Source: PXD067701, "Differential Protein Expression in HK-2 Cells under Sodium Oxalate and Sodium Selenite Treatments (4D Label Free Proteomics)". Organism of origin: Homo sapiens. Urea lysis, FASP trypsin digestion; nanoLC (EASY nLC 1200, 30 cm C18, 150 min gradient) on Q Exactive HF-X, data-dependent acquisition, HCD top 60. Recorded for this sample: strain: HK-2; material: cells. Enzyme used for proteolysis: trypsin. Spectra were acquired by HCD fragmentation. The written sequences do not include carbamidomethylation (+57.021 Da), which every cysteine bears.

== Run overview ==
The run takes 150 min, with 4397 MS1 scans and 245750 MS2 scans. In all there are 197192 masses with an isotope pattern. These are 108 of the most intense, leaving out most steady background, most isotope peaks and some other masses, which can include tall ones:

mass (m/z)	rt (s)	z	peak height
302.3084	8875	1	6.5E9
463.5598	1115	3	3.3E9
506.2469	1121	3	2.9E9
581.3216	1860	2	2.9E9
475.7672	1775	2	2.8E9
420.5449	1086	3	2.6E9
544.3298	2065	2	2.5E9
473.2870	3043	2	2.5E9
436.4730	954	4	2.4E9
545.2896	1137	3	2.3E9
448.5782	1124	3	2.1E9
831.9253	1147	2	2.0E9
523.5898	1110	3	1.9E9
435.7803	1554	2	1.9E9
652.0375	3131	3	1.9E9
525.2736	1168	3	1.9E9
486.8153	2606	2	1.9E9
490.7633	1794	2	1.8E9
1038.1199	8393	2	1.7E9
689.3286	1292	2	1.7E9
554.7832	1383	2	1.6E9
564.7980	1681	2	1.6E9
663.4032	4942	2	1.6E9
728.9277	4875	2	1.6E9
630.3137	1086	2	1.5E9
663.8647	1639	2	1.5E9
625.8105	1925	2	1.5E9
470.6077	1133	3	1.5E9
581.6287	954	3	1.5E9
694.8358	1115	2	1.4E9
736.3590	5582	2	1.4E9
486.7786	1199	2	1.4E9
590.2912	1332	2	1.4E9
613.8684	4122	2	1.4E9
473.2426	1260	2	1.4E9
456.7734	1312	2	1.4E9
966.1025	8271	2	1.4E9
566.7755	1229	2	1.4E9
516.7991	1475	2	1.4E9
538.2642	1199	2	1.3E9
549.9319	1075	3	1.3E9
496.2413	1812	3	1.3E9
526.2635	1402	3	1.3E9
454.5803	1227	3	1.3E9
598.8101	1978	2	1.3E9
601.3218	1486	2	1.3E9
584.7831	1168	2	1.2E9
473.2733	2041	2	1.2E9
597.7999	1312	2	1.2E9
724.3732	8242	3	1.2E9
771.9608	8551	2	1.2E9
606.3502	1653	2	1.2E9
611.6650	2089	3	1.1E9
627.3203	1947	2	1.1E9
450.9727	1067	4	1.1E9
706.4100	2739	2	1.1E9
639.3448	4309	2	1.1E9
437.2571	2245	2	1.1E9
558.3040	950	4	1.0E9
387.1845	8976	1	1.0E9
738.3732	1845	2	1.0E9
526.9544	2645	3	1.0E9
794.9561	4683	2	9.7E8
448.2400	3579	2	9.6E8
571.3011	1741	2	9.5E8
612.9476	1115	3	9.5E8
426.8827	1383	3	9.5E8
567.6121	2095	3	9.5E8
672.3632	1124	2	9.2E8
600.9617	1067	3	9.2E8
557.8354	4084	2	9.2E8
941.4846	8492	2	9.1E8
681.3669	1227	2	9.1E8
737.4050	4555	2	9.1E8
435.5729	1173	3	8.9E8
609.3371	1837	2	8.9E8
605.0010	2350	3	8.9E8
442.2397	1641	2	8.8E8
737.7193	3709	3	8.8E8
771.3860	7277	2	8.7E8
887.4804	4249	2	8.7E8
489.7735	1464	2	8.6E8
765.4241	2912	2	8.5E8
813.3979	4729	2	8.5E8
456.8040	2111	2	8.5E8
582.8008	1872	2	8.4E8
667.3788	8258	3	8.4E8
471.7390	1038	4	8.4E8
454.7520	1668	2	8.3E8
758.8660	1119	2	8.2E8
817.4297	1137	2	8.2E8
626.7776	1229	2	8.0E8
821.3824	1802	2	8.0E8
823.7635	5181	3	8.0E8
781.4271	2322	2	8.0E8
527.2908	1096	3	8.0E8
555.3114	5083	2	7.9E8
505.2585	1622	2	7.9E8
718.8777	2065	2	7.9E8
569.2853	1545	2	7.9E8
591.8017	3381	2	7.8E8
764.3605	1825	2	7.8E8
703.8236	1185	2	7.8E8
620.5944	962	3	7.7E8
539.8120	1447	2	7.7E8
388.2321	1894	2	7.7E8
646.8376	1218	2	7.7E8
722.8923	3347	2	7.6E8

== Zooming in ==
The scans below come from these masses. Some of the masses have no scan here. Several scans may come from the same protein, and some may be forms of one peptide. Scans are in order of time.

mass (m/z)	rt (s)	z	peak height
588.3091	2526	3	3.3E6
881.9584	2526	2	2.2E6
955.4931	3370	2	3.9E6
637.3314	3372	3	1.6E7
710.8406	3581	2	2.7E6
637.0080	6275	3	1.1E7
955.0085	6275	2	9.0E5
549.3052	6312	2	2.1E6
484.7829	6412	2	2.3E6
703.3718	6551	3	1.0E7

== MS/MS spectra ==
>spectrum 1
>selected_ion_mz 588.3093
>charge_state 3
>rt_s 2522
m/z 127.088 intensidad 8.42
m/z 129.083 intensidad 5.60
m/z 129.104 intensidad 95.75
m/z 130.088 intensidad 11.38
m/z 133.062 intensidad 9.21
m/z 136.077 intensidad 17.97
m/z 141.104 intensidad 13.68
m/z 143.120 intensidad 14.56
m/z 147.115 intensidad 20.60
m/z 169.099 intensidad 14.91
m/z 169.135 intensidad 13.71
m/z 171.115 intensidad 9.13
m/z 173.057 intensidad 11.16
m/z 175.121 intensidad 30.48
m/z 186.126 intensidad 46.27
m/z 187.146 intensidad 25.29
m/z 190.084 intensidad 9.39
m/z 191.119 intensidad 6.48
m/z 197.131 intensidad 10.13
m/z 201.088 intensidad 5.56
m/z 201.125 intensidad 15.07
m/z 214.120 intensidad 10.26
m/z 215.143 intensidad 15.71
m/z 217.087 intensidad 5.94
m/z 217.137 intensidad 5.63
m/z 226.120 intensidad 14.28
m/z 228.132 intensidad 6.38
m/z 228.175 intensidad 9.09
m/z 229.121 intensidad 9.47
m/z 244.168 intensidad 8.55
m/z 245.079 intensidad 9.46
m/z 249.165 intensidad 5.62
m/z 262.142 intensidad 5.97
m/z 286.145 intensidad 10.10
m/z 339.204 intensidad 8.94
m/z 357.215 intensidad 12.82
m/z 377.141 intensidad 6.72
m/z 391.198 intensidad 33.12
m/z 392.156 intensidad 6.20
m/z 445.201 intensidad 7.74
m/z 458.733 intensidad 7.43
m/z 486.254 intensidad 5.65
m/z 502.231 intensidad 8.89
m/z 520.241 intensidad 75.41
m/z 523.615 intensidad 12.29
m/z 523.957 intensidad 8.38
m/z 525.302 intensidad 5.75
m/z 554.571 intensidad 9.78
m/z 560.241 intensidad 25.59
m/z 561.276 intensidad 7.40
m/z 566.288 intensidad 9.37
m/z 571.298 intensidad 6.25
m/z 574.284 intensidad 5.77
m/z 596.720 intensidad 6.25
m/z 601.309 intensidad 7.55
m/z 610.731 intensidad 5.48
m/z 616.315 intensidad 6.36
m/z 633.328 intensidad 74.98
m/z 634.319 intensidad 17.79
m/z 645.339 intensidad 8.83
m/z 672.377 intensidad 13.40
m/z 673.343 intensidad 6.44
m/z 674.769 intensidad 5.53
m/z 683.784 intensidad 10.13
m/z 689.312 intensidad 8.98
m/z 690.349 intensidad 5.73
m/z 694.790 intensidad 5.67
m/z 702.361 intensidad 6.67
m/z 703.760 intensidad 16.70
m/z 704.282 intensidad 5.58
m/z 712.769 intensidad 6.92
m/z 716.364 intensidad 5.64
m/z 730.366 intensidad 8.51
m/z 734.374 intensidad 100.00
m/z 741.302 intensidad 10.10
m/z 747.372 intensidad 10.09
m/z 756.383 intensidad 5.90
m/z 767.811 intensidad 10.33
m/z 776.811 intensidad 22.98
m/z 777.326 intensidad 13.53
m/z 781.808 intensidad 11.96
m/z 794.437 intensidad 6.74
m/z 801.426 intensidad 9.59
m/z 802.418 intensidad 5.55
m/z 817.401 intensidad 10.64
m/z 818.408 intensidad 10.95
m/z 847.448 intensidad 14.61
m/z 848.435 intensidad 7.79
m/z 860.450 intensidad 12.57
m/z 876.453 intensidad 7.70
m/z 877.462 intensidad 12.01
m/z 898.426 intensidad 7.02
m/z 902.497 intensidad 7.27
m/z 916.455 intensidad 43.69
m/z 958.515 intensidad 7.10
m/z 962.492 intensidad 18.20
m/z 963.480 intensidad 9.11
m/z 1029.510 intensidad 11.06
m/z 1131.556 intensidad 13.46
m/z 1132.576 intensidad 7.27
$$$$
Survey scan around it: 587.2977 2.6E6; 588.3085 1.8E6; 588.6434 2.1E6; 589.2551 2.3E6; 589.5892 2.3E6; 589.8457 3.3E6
Ion assignments: 175.121: y1, 391.198: y3, 520.241: y4, 633.328: y5, 734.374: y6, 847.448: y7, 962.492: y8, 228.175: b2, 357.215: b3, 525.302: b5, 672.377: b6, 801.426: b7, 916.455: b8, 458.733: b8 2+, 1029.510: b9, 730.366: b13 2+, 502.231: y4-H2O, 716.364: y6-H2O, 339.204: b3-H2O, 898.426: b8-H2O, 560.241: int(PAFED)
Putative IDs:
* VKEPAFEDITLESER (confident, 99%)
From: Pre-mRNA-processing factor 40 homolog A (PRPF40A, O75400)

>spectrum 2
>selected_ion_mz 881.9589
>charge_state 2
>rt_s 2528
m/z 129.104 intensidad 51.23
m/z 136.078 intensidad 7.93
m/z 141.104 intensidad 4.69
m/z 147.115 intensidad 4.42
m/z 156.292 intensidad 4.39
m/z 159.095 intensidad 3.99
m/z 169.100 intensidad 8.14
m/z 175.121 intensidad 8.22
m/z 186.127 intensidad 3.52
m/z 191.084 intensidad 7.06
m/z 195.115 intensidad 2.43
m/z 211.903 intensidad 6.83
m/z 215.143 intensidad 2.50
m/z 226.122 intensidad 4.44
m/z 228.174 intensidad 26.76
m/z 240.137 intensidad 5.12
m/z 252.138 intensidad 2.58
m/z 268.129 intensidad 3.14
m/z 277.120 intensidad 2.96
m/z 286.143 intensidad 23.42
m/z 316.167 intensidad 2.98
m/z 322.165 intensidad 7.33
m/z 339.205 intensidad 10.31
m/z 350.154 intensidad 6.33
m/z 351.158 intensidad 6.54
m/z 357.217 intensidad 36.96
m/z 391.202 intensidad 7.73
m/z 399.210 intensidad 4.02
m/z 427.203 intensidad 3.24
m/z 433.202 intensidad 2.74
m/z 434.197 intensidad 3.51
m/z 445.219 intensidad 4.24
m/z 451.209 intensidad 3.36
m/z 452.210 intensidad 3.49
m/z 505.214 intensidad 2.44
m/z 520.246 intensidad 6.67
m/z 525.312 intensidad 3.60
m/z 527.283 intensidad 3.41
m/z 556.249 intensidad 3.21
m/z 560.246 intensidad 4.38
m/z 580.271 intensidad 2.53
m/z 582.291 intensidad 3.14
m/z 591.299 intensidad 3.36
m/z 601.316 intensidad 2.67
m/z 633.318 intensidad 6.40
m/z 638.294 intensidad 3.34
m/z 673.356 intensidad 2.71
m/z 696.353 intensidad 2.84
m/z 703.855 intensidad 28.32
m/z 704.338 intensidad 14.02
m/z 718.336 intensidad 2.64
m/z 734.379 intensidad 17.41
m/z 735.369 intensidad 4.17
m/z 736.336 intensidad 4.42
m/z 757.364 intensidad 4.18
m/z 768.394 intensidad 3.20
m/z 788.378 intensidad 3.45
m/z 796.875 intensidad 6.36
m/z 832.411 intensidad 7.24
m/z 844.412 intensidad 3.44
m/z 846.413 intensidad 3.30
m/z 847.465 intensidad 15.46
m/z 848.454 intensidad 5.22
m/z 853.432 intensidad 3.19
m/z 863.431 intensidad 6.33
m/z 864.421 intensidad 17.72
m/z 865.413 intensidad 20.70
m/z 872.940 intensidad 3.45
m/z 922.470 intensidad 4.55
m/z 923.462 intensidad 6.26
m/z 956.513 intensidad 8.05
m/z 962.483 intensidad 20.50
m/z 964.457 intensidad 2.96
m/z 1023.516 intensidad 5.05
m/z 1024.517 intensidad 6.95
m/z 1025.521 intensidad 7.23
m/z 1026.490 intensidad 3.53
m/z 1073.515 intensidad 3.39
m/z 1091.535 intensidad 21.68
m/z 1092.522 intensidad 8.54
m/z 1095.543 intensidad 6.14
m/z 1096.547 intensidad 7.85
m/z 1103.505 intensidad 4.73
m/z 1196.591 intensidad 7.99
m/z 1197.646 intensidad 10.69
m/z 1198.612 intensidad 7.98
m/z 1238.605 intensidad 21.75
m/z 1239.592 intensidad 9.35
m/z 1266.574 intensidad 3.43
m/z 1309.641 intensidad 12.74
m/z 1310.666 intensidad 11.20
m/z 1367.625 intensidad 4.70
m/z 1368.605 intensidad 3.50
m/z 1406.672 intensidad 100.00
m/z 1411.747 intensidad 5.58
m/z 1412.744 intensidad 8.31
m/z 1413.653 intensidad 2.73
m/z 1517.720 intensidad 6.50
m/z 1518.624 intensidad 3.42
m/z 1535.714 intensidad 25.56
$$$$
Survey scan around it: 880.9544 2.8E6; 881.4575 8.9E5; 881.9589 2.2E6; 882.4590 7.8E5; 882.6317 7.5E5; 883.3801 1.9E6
The same neutral mass as scan 1, at another charge and at about the same time. Shared peaks include scan 1's b5, y1, y3, y4, y5, y6, y7 and y8.
Ion assignments: 175.121: y1, 391.202: y3, 520.246: y4, 633.318: y5, 734.379: y6, 847.465: y7, 962.483: y8, 1091.535: y9, 1238.605: y10, 1309.641: y11, 1406.672: y12, 703.855: y12 2+, 1535.714: y13, 832.411: y14 2+, 228.174: b2, 357.217: b3, 525.312: b5, 1073.515: y9-H2O, 1517.720: y13-H2O, 339.205: b3-H2O, 872.940: precursor-H2O 2+, 141.104: int(PA-CO), 169.100: int(PA), 215.143: int(IT), 277.120: int(FE), 316.167: int(PAF), 560.246: int(PAFED)
Putative IDs:
* VKEPAFEDITLESER (confident, 99%)
From: Pre-mRNA-processing factor 40 homolog A (PRPF40A, O75400)

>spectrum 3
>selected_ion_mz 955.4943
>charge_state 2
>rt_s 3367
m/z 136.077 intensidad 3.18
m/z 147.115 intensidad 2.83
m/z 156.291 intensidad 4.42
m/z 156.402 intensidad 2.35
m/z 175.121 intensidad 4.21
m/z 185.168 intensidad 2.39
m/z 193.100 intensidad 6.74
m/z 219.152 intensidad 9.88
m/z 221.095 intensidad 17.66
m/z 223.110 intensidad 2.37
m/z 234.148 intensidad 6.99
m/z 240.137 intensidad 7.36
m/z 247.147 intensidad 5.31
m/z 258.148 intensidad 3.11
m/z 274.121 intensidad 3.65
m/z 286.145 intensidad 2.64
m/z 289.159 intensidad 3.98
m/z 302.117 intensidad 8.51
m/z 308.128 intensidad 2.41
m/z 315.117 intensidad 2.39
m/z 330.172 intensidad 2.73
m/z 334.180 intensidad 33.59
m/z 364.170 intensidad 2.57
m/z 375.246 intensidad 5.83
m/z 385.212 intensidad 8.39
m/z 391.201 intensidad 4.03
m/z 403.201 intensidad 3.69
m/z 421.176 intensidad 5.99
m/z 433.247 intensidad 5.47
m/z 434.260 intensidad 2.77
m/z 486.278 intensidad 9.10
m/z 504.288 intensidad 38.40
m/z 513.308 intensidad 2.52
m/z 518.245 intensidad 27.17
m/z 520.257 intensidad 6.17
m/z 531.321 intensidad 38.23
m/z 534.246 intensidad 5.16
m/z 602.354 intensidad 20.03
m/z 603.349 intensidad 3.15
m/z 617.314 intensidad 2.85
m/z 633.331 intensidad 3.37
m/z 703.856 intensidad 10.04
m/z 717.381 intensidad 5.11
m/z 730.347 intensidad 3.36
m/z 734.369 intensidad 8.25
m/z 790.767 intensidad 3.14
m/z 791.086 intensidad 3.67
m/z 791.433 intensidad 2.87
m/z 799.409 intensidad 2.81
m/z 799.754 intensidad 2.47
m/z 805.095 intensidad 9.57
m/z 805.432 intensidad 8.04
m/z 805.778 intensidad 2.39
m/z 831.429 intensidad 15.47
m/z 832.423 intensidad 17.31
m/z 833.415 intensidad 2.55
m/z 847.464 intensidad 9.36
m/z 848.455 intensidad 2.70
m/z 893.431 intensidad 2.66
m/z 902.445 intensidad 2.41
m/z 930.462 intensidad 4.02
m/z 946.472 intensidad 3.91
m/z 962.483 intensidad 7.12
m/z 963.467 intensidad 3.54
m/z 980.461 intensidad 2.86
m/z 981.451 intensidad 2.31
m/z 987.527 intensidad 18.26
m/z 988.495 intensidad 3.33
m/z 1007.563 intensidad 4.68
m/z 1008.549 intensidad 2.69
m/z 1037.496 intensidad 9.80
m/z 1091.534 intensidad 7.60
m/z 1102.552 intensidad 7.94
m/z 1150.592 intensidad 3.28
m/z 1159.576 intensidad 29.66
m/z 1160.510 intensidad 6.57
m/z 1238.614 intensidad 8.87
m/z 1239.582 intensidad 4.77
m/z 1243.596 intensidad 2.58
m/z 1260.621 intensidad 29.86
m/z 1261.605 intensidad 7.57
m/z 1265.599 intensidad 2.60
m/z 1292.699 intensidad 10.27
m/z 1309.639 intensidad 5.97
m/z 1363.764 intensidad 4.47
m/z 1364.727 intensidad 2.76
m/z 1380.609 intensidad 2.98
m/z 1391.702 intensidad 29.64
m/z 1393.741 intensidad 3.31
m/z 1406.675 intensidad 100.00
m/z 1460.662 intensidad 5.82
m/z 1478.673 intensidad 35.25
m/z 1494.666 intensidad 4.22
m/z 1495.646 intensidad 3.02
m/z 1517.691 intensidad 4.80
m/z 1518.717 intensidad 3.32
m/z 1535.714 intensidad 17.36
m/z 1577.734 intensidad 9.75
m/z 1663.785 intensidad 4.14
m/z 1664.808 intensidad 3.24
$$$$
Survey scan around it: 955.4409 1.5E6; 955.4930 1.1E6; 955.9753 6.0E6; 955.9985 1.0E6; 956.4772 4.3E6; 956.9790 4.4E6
Compared with scan 1, the neutral mass is about 147.07 Da heavier. The peaks in common include scan 1's y1, y3, y5, y6, y7 and y8. Moved by the same mass: that scan's b2 to 375.246 (b3 here), b3 to 504.288 (b4 here).
Ion assignments: 175.121: y1, 391.201: y3, 633.331: y5, 734.369: y6, 847.464: y7, 962.483: y8, 1091.534: y9, 1238.614: y10, 1309.639: y11, 1406.675: y12, 703.856: y12 2+, 1535.714: y13, 1663.785: y14, 832.423: y14 2+, 247.147: b2, 375.246: b3, 504.288: b4, 1517.691: y13-H2O, 1518.717: y13-NH3, 486.278: b4-H2O, 930.462: b8-H2O, 1159.576: b10-NH3, 1260.621: b11-NH3, 219.152: a2, 946.472: precursor-H2O 2+, 240.137: int(KE-H2O), 258.148: int(KE), 330.172: int(DIT)
Putative IDs:
* FVKEPAFEDITLESER (confident, 99%)
From: Pre-mRNA-processing factor 40 homolog A (PRPF40A, O75400)

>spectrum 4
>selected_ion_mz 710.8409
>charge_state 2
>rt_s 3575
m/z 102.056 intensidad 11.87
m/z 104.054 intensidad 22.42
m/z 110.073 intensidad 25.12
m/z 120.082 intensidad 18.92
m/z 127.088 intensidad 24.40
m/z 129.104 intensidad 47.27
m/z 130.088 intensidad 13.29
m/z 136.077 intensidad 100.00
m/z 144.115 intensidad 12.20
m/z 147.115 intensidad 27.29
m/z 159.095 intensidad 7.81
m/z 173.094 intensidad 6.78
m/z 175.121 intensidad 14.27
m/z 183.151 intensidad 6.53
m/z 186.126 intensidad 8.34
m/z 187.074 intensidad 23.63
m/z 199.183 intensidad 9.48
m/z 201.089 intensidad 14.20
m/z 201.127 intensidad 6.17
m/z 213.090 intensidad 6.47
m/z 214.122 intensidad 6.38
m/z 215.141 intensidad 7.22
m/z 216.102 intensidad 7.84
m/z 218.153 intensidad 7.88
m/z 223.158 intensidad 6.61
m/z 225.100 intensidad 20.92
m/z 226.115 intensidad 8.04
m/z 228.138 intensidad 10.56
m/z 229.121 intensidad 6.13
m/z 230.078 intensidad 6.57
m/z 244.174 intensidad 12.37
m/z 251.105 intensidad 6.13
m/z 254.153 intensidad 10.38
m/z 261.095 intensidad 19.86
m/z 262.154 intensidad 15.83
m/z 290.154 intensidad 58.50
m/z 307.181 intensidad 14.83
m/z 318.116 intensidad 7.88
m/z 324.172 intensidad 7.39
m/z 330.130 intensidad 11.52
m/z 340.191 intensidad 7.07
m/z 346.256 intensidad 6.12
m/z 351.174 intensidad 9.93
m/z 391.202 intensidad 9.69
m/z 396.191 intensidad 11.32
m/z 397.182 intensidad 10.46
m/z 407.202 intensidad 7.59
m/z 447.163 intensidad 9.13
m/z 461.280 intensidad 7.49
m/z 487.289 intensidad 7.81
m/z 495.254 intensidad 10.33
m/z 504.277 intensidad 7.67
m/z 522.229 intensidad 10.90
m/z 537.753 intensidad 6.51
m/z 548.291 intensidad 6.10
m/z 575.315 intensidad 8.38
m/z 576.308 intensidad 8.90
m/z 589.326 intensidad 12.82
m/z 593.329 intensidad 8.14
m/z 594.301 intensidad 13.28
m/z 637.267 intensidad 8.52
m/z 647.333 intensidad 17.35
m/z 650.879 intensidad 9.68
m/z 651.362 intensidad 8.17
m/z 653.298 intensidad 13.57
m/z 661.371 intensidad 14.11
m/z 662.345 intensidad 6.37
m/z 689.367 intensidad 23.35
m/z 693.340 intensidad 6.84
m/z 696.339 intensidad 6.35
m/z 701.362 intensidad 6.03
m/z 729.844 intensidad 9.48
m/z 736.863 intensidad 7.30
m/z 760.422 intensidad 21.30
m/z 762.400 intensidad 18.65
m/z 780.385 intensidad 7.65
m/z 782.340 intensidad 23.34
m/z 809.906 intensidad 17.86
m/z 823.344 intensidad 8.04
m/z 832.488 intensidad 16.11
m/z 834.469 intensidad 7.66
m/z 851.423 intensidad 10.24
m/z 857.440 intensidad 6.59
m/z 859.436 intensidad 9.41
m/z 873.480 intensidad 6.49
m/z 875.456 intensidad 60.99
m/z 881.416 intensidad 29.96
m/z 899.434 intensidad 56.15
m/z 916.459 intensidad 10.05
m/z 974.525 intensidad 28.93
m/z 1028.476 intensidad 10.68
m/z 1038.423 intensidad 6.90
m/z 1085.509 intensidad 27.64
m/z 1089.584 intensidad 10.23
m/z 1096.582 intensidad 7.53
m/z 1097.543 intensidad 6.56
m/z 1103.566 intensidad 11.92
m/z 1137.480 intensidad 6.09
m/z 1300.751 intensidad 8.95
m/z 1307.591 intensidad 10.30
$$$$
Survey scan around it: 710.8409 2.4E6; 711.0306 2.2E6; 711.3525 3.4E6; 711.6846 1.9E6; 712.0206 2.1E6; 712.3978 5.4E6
Ion assignments: 175.121: y1, 391.202: y3, 504.277: y4, 575.315: y5, 689.367: y6, 875.456: y7, 974.525: y8, 1103.566: y9, 187.074: b2, 318.116: b3, 447.163: b4, 857.440: y7-H2O, 102.056: E immonium, 104.054: M immonium, 159.095: W immonium
Putative IDs:
* GEMEVWNAISER (probable, 90%)
From: Pre-mRNA-processing factor 40 homolog A (PRPF40A, O75400)

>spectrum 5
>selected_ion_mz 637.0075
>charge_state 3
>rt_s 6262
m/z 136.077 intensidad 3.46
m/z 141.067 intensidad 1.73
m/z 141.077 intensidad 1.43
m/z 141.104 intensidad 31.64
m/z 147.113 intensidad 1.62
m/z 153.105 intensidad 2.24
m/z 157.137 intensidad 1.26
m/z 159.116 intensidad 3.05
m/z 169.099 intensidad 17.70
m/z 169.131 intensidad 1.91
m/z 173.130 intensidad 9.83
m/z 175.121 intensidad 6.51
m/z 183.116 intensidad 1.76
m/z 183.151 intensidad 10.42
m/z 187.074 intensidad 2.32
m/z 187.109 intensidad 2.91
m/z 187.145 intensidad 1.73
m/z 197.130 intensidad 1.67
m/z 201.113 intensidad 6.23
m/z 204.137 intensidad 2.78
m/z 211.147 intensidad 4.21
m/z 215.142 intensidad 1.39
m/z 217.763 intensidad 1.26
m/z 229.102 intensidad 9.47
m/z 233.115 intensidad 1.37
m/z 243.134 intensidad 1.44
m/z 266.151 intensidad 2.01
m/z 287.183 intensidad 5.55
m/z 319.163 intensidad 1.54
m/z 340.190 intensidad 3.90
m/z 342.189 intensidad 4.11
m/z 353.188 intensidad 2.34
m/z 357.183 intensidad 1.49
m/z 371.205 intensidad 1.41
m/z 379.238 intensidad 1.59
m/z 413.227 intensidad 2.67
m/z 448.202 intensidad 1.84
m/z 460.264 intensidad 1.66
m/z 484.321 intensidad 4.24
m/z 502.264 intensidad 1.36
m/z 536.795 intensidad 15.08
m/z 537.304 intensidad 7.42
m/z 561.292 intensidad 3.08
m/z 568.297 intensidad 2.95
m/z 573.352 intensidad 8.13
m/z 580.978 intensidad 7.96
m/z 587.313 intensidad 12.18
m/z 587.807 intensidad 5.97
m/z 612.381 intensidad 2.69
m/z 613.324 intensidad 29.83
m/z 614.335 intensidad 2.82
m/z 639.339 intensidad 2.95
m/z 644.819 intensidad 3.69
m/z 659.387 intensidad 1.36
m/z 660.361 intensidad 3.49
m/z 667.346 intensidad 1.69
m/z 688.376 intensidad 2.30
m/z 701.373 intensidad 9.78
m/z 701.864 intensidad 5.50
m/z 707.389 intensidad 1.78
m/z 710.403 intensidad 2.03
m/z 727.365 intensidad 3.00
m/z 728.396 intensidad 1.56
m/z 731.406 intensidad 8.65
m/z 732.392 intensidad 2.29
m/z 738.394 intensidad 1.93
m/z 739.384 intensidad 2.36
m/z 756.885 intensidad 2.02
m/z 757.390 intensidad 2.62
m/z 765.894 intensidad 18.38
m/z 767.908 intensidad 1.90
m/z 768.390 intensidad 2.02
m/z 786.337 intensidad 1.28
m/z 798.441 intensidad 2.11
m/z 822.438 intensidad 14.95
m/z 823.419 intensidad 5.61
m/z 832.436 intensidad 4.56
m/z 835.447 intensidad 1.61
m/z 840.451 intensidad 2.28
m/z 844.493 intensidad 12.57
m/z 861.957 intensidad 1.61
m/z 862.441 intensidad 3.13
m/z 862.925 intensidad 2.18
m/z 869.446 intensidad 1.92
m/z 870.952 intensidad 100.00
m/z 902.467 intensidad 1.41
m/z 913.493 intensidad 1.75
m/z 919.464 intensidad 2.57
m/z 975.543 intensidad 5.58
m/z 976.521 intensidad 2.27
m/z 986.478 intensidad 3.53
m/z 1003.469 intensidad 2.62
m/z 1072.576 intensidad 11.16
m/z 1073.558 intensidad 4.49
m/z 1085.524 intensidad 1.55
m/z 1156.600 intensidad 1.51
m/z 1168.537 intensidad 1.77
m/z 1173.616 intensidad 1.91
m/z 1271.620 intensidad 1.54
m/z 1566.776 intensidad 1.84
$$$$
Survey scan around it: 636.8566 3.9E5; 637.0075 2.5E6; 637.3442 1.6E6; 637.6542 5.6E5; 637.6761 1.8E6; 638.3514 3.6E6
Ion assignments: 175.121: y1, 460.264: y3, 573.352: y4, 287.183: y4 2+, 688.376: y5, 502.264: y7 2+, 1173.616: y9, 587.313: y9 2+, 644.819: y10 2+, 701.373: y11 2+, 765.894: y12 2+, 822.438: y13 2+, 870.952: y14 2+, 580.978: y14 3+, 919.464: y15 2+, 613.324: y15 3+, 169.099: b2, 266.151: b3, 379.238: b4, 986.478: y7-NH3, 1085.524: y8-NH3, 1156.600: y9-NH3, 1271.620: y10-NH3, 756.885: y12-H2O 2+, 757.390: y12-NH3 2+, 861.957: y14-H2O 2+, 862.441: y14-NH3 2+, 141.104: a2, 183.151: int(PI-CO), 187.074: int(DA), 211.147: int(PI), 340.190: int(PIE), 639.339: int(PIELDA)
Putative IDs:
* APPIELDAVWEDIRER (confident, 99%)
From: Pre-mRNA-processing factor 40 homolog A (PRPF40A, O75400)

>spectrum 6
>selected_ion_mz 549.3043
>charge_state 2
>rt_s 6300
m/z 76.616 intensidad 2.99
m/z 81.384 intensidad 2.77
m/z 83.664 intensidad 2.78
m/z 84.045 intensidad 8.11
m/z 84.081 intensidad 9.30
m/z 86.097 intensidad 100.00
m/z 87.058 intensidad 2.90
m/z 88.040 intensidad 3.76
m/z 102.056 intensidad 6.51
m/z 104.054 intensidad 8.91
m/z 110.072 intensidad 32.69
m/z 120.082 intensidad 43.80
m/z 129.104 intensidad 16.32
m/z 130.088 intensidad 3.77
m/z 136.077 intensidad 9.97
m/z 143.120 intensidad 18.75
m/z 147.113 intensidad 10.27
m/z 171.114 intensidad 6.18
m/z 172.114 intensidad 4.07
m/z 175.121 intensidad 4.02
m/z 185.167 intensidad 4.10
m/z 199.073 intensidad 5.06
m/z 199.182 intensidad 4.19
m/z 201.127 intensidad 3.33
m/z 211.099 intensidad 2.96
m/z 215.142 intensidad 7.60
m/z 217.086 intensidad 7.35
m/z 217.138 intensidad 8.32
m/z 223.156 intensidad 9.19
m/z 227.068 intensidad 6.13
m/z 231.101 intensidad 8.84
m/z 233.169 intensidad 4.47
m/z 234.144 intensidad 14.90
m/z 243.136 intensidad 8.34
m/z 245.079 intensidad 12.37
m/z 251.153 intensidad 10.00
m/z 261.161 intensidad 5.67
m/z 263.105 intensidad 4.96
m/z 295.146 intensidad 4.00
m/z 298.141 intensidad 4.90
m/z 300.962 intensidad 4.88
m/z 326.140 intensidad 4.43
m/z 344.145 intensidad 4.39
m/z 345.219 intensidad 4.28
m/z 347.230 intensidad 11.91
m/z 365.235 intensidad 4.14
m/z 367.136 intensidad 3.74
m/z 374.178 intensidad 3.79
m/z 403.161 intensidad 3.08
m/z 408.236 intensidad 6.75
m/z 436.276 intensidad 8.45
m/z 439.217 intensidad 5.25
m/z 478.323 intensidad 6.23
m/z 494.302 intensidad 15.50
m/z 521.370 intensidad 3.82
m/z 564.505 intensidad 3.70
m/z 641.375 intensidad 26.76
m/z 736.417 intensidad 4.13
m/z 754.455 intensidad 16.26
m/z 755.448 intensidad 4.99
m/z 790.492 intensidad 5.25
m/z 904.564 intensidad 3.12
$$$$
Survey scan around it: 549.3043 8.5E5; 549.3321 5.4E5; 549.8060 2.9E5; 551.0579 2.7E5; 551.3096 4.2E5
Ion assignments: 147.113: y1, 234.144: y2, 347.230: y3, 494.302: y4, 641.375: y5, 754.455: y6, 245.079: b2, 344.145: b3, 129.104: y1-H2O, 130.088: y1-NH3, 227.068: b2-H2O, 326.140: b3-H2O, 439.217: b4-H2O, 102.056: a1, 217.086: a2, 261.161: int(LF), 295.146: int(FF), 84.045: E-H2O immonium, 84.081: K-NH3 immonium, 86.097: L/I immonium, 88.040: D immonium, 120.082: F immonium
Putative IDs:
* EDVLFFLSK (confident, 99%)
From: Pre-mRNA-processing factor 40 homolog A (PRPF40A, O75400)

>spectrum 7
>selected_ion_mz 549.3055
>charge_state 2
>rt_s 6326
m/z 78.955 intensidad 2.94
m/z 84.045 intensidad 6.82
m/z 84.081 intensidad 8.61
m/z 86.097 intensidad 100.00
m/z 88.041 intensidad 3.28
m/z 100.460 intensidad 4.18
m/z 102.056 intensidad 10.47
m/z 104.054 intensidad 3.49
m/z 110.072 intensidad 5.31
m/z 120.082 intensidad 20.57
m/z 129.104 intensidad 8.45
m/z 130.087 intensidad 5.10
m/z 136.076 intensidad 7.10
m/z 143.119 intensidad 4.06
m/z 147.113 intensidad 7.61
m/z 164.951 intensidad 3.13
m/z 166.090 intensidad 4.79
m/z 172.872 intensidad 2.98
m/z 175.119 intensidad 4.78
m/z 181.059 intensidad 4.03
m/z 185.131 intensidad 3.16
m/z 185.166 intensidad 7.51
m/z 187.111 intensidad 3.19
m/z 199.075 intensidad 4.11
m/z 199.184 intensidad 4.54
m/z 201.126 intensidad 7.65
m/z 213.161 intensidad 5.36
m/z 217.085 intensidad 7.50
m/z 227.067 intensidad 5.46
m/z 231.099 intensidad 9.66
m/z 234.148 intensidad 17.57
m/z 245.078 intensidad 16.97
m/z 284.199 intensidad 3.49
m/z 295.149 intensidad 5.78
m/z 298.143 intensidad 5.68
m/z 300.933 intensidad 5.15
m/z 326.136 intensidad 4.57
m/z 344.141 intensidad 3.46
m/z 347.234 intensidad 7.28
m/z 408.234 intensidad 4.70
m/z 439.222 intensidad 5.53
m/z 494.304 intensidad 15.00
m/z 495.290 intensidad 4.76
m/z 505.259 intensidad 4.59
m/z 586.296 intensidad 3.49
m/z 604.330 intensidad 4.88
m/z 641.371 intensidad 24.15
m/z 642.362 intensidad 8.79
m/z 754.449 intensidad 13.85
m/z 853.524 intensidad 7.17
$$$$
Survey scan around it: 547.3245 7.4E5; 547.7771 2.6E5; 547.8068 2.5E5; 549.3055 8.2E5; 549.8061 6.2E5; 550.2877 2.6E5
Same precursor as scan 6 and at about the same time. Shared peaks include scan 6's b2, b3, y1, y2, y3, y4, y5 and y6.
Ion assignments: 147.113: y1, 234.148: y2, 347.234: y3, 494.304: y4, 641.371: y5, 754.449: y6, 853.524: y7, 245.078: b2, 344.141: b3, 129.104: y1-H2O, 130.087: y1-NH3, 227.067: b2-H2O, 326.136: b3-H2O, 439.222: b4-H2O, 586.296: b5-H2O, 102.056: a1, 217.085: a2, 185.166: int(VL-CO), 201.126: int(LS), 213.161: int(VL), 295.149: int(FF), 408.234: int(LFF), 84.045: E-H2O immonium, 84.081: K-NH3 immonium, 86.097: L/I immonium, 88.041: D immonium, 120.082: F immonium
Putative IDs:
* EDVLFFLSK (confident, 99%)
From: Pre-mRNA-processing factor 40 homolog A (PRPF40A, O75400)

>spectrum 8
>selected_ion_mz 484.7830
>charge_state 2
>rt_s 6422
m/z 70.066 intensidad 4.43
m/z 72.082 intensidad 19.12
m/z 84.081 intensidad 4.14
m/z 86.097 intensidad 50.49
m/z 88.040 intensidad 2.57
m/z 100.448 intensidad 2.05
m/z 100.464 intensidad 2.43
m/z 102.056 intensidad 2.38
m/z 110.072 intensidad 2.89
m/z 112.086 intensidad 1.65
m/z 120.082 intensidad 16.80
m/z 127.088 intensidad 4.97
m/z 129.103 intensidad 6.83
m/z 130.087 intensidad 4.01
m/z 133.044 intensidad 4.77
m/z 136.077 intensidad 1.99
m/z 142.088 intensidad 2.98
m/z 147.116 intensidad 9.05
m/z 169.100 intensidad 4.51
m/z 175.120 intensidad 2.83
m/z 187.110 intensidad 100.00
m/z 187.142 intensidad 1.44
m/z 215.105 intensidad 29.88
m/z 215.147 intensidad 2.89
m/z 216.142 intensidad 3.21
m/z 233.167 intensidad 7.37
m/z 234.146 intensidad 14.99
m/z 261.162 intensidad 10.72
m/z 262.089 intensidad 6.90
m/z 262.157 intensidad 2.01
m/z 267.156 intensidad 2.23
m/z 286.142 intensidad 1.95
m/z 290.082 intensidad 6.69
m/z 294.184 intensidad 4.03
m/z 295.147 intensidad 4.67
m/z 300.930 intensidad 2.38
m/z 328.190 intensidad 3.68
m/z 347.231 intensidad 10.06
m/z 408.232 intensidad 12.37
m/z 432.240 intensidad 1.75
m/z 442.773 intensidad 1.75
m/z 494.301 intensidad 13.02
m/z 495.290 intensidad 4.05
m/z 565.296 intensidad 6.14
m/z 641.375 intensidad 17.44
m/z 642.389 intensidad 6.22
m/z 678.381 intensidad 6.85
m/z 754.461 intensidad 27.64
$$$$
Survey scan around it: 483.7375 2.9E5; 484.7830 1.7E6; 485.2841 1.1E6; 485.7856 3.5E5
Compared with scan 6, this peptide measures about 129.04 Da lighter. Recurring here: that scan's y1, y2, y3, y4, y5 and y6. Moved by the same mass: scan 6's b3 to 215.105 (b2 here).
Ion assignments: 147.116: y1, 234.146: y2, 347.231: y3, 494.301: y4, 641.375: y5, 754.461: y6, 215.105: b2, 328.190: b3, 129.103: y1-H2O, 130.087: y1-NH3, 88.040: a1, 187.110: a2, 233.167: int(LF-CO), 261.162: int(LF), 295.147: int(FF), 408.232: int(LFF), 72.082: V immonium, 84.081: K-NH3 immonium, 86.097: L/I immonium, 120.082: F immonium
Putative IDs:
* DVLFFLSK (confident, 99%)
From: Pre-mRNA-processing factor 40 homolog A (PRPF40A, O75400)

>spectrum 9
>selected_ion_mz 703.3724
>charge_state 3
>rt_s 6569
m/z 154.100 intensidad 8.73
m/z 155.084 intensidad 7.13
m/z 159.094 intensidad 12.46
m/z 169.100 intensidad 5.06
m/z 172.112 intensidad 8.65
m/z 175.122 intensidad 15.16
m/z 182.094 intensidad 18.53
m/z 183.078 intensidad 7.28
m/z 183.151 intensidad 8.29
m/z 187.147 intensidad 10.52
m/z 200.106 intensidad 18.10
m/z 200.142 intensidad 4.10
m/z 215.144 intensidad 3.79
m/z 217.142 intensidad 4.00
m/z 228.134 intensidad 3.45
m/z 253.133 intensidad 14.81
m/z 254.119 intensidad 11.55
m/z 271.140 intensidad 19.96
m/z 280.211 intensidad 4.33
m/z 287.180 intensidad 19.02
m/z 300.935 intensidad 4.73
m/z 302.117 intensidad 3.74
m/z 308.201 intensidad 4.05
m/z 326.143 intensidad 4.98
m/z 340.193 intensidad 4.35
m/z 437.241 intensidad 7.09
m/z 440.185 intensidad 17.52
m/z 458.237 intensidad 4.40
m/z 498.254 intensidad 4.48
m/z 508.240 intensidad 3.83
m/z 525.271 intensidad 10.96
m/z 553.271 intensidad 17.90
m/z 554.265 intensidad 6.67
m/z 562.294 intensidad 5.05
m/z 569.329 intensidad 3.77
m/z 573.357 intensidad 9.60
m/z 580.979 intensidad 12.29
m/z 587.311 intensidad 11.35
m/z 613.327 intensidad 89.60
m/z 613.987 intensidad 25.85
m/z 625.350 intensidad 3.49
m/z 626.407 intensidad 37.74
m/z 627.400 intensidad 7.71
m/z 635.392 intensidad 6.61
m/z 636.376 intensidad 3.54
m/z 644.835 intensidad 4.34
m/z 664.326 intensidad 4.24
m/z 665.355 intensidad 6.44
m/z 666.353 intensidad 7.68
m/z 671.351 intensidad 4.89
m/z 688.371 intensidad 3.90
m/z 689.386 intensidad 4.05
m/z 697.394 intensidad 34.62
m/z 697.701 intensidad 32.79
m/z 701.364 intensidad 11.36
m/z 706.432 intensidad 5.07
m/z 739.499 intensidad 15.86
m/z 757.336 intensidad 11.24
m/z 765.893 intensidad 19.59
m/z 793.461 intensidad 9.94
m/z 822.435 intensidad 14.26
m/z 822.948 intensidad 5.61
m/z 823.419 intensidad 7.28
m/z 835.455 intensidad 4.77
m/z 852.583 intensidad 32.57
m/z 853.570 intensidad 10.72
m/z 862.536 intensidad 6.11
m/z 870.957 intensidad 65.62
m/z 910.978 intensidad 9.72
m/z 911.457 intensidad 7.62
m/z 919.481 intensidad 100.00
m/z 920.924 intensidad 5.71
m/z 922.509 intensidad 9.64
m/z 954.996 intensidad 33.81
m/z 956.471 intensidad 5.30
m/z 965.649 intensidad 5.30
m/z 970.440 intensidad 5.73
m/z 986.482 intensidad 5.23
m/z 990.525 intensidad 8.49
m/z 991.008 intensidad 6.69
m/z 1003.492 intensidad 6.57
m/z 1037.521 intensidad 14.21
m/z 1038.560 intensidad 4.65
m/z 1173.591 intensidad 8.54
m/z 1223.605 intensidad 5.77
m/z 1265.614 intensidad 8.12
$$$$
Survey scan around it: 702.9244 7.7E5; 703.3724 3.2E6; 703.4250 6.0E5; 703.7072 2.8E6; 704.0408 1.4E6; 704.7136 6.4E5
Compared with scan 5, this peptide measures about 199.09 Da heavier. The peaks in common include that scan's y9, y9 2+, y11 2+, y12 2+, y13 2+, y14 2+, y15 2+ and y15 3+.
Ion assignments: 175.122: y1, 573.357: y4, 287.180: y4 2+, 688.371: y5, 1003.492: y7, 1173.591: y9, 587.311: y9 2+, 644.835: y10 2+, 701.364: y11 2+, 765.893: y12 2+, 822.435: y13 2+, 870.957: y14 2+, 919.481: y15 2+, 613.327: y15 3+, 954.996: y16 2+, 990.525: y17 2+, 200.106: b2, 271.140: b3, 671.351: y5-NH3, 986.482: y7-NH3, 910.978: y15-NH3 2+, 182.094: b2-H2O, 183.078: b2-NH3, 253.133: b3-H2O, 254.119: b3-NH3, 172.112: a2, 697.701: precursor-NH3 3+, 169.100: int(AP), 308.201: int(PPI), 437.241: int(PPIE), 665.355: int(PPIELD), 159.094: W immonium
Putative IDs:
* QAAPPIELDAVWEDIRER (confident, 99%)
From: Pre-mRNA-processing factor 40 homolog A (PRPF40A, O75400)
Looks chimeric with: TISQTSAPVWDESASFLIR, charge 3, m/z 703.37; its peaks: 635.392: y5, 706.432: y6, 793.461: y7, 922.509: y8

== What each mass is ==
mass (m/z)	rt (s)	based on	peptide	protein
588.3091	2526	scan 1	VKEPAFEDITLESER	PRPF40A
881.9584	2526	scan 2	VKEPAFEDITLESER	PRPF40A
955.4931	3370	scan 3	FVKEPAFEDITLESER	PRPF40A
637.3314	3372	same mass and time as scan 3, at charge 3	FVKEPAFEDITLESER	PRPF40A
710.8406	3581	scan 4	GEMEVWNAISER	PRPF40A
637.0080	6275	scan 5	APPIELDAVWEDIRER	PRPF40A
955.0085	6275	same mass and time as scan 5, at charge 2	APPIELDAVWEDIRER	PRPF40A
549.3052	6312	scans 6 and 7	EDVLFFLSK	PRPF40A
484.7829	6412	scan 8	DVLFFLSK	PRPF40A
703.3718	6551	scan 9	QAAPPIELDAVWEDIRER	PRPF40A

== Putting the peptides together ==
- Scans 1, 2, 3, 4, 5, 6, 7, 8 and 9: 7 peptides of Pre-mRNA-processing factor 40 homolog A (PRPF40A, O75400). These scans cover residues 491-502, 509-517 and 756-789 of its 957 residues.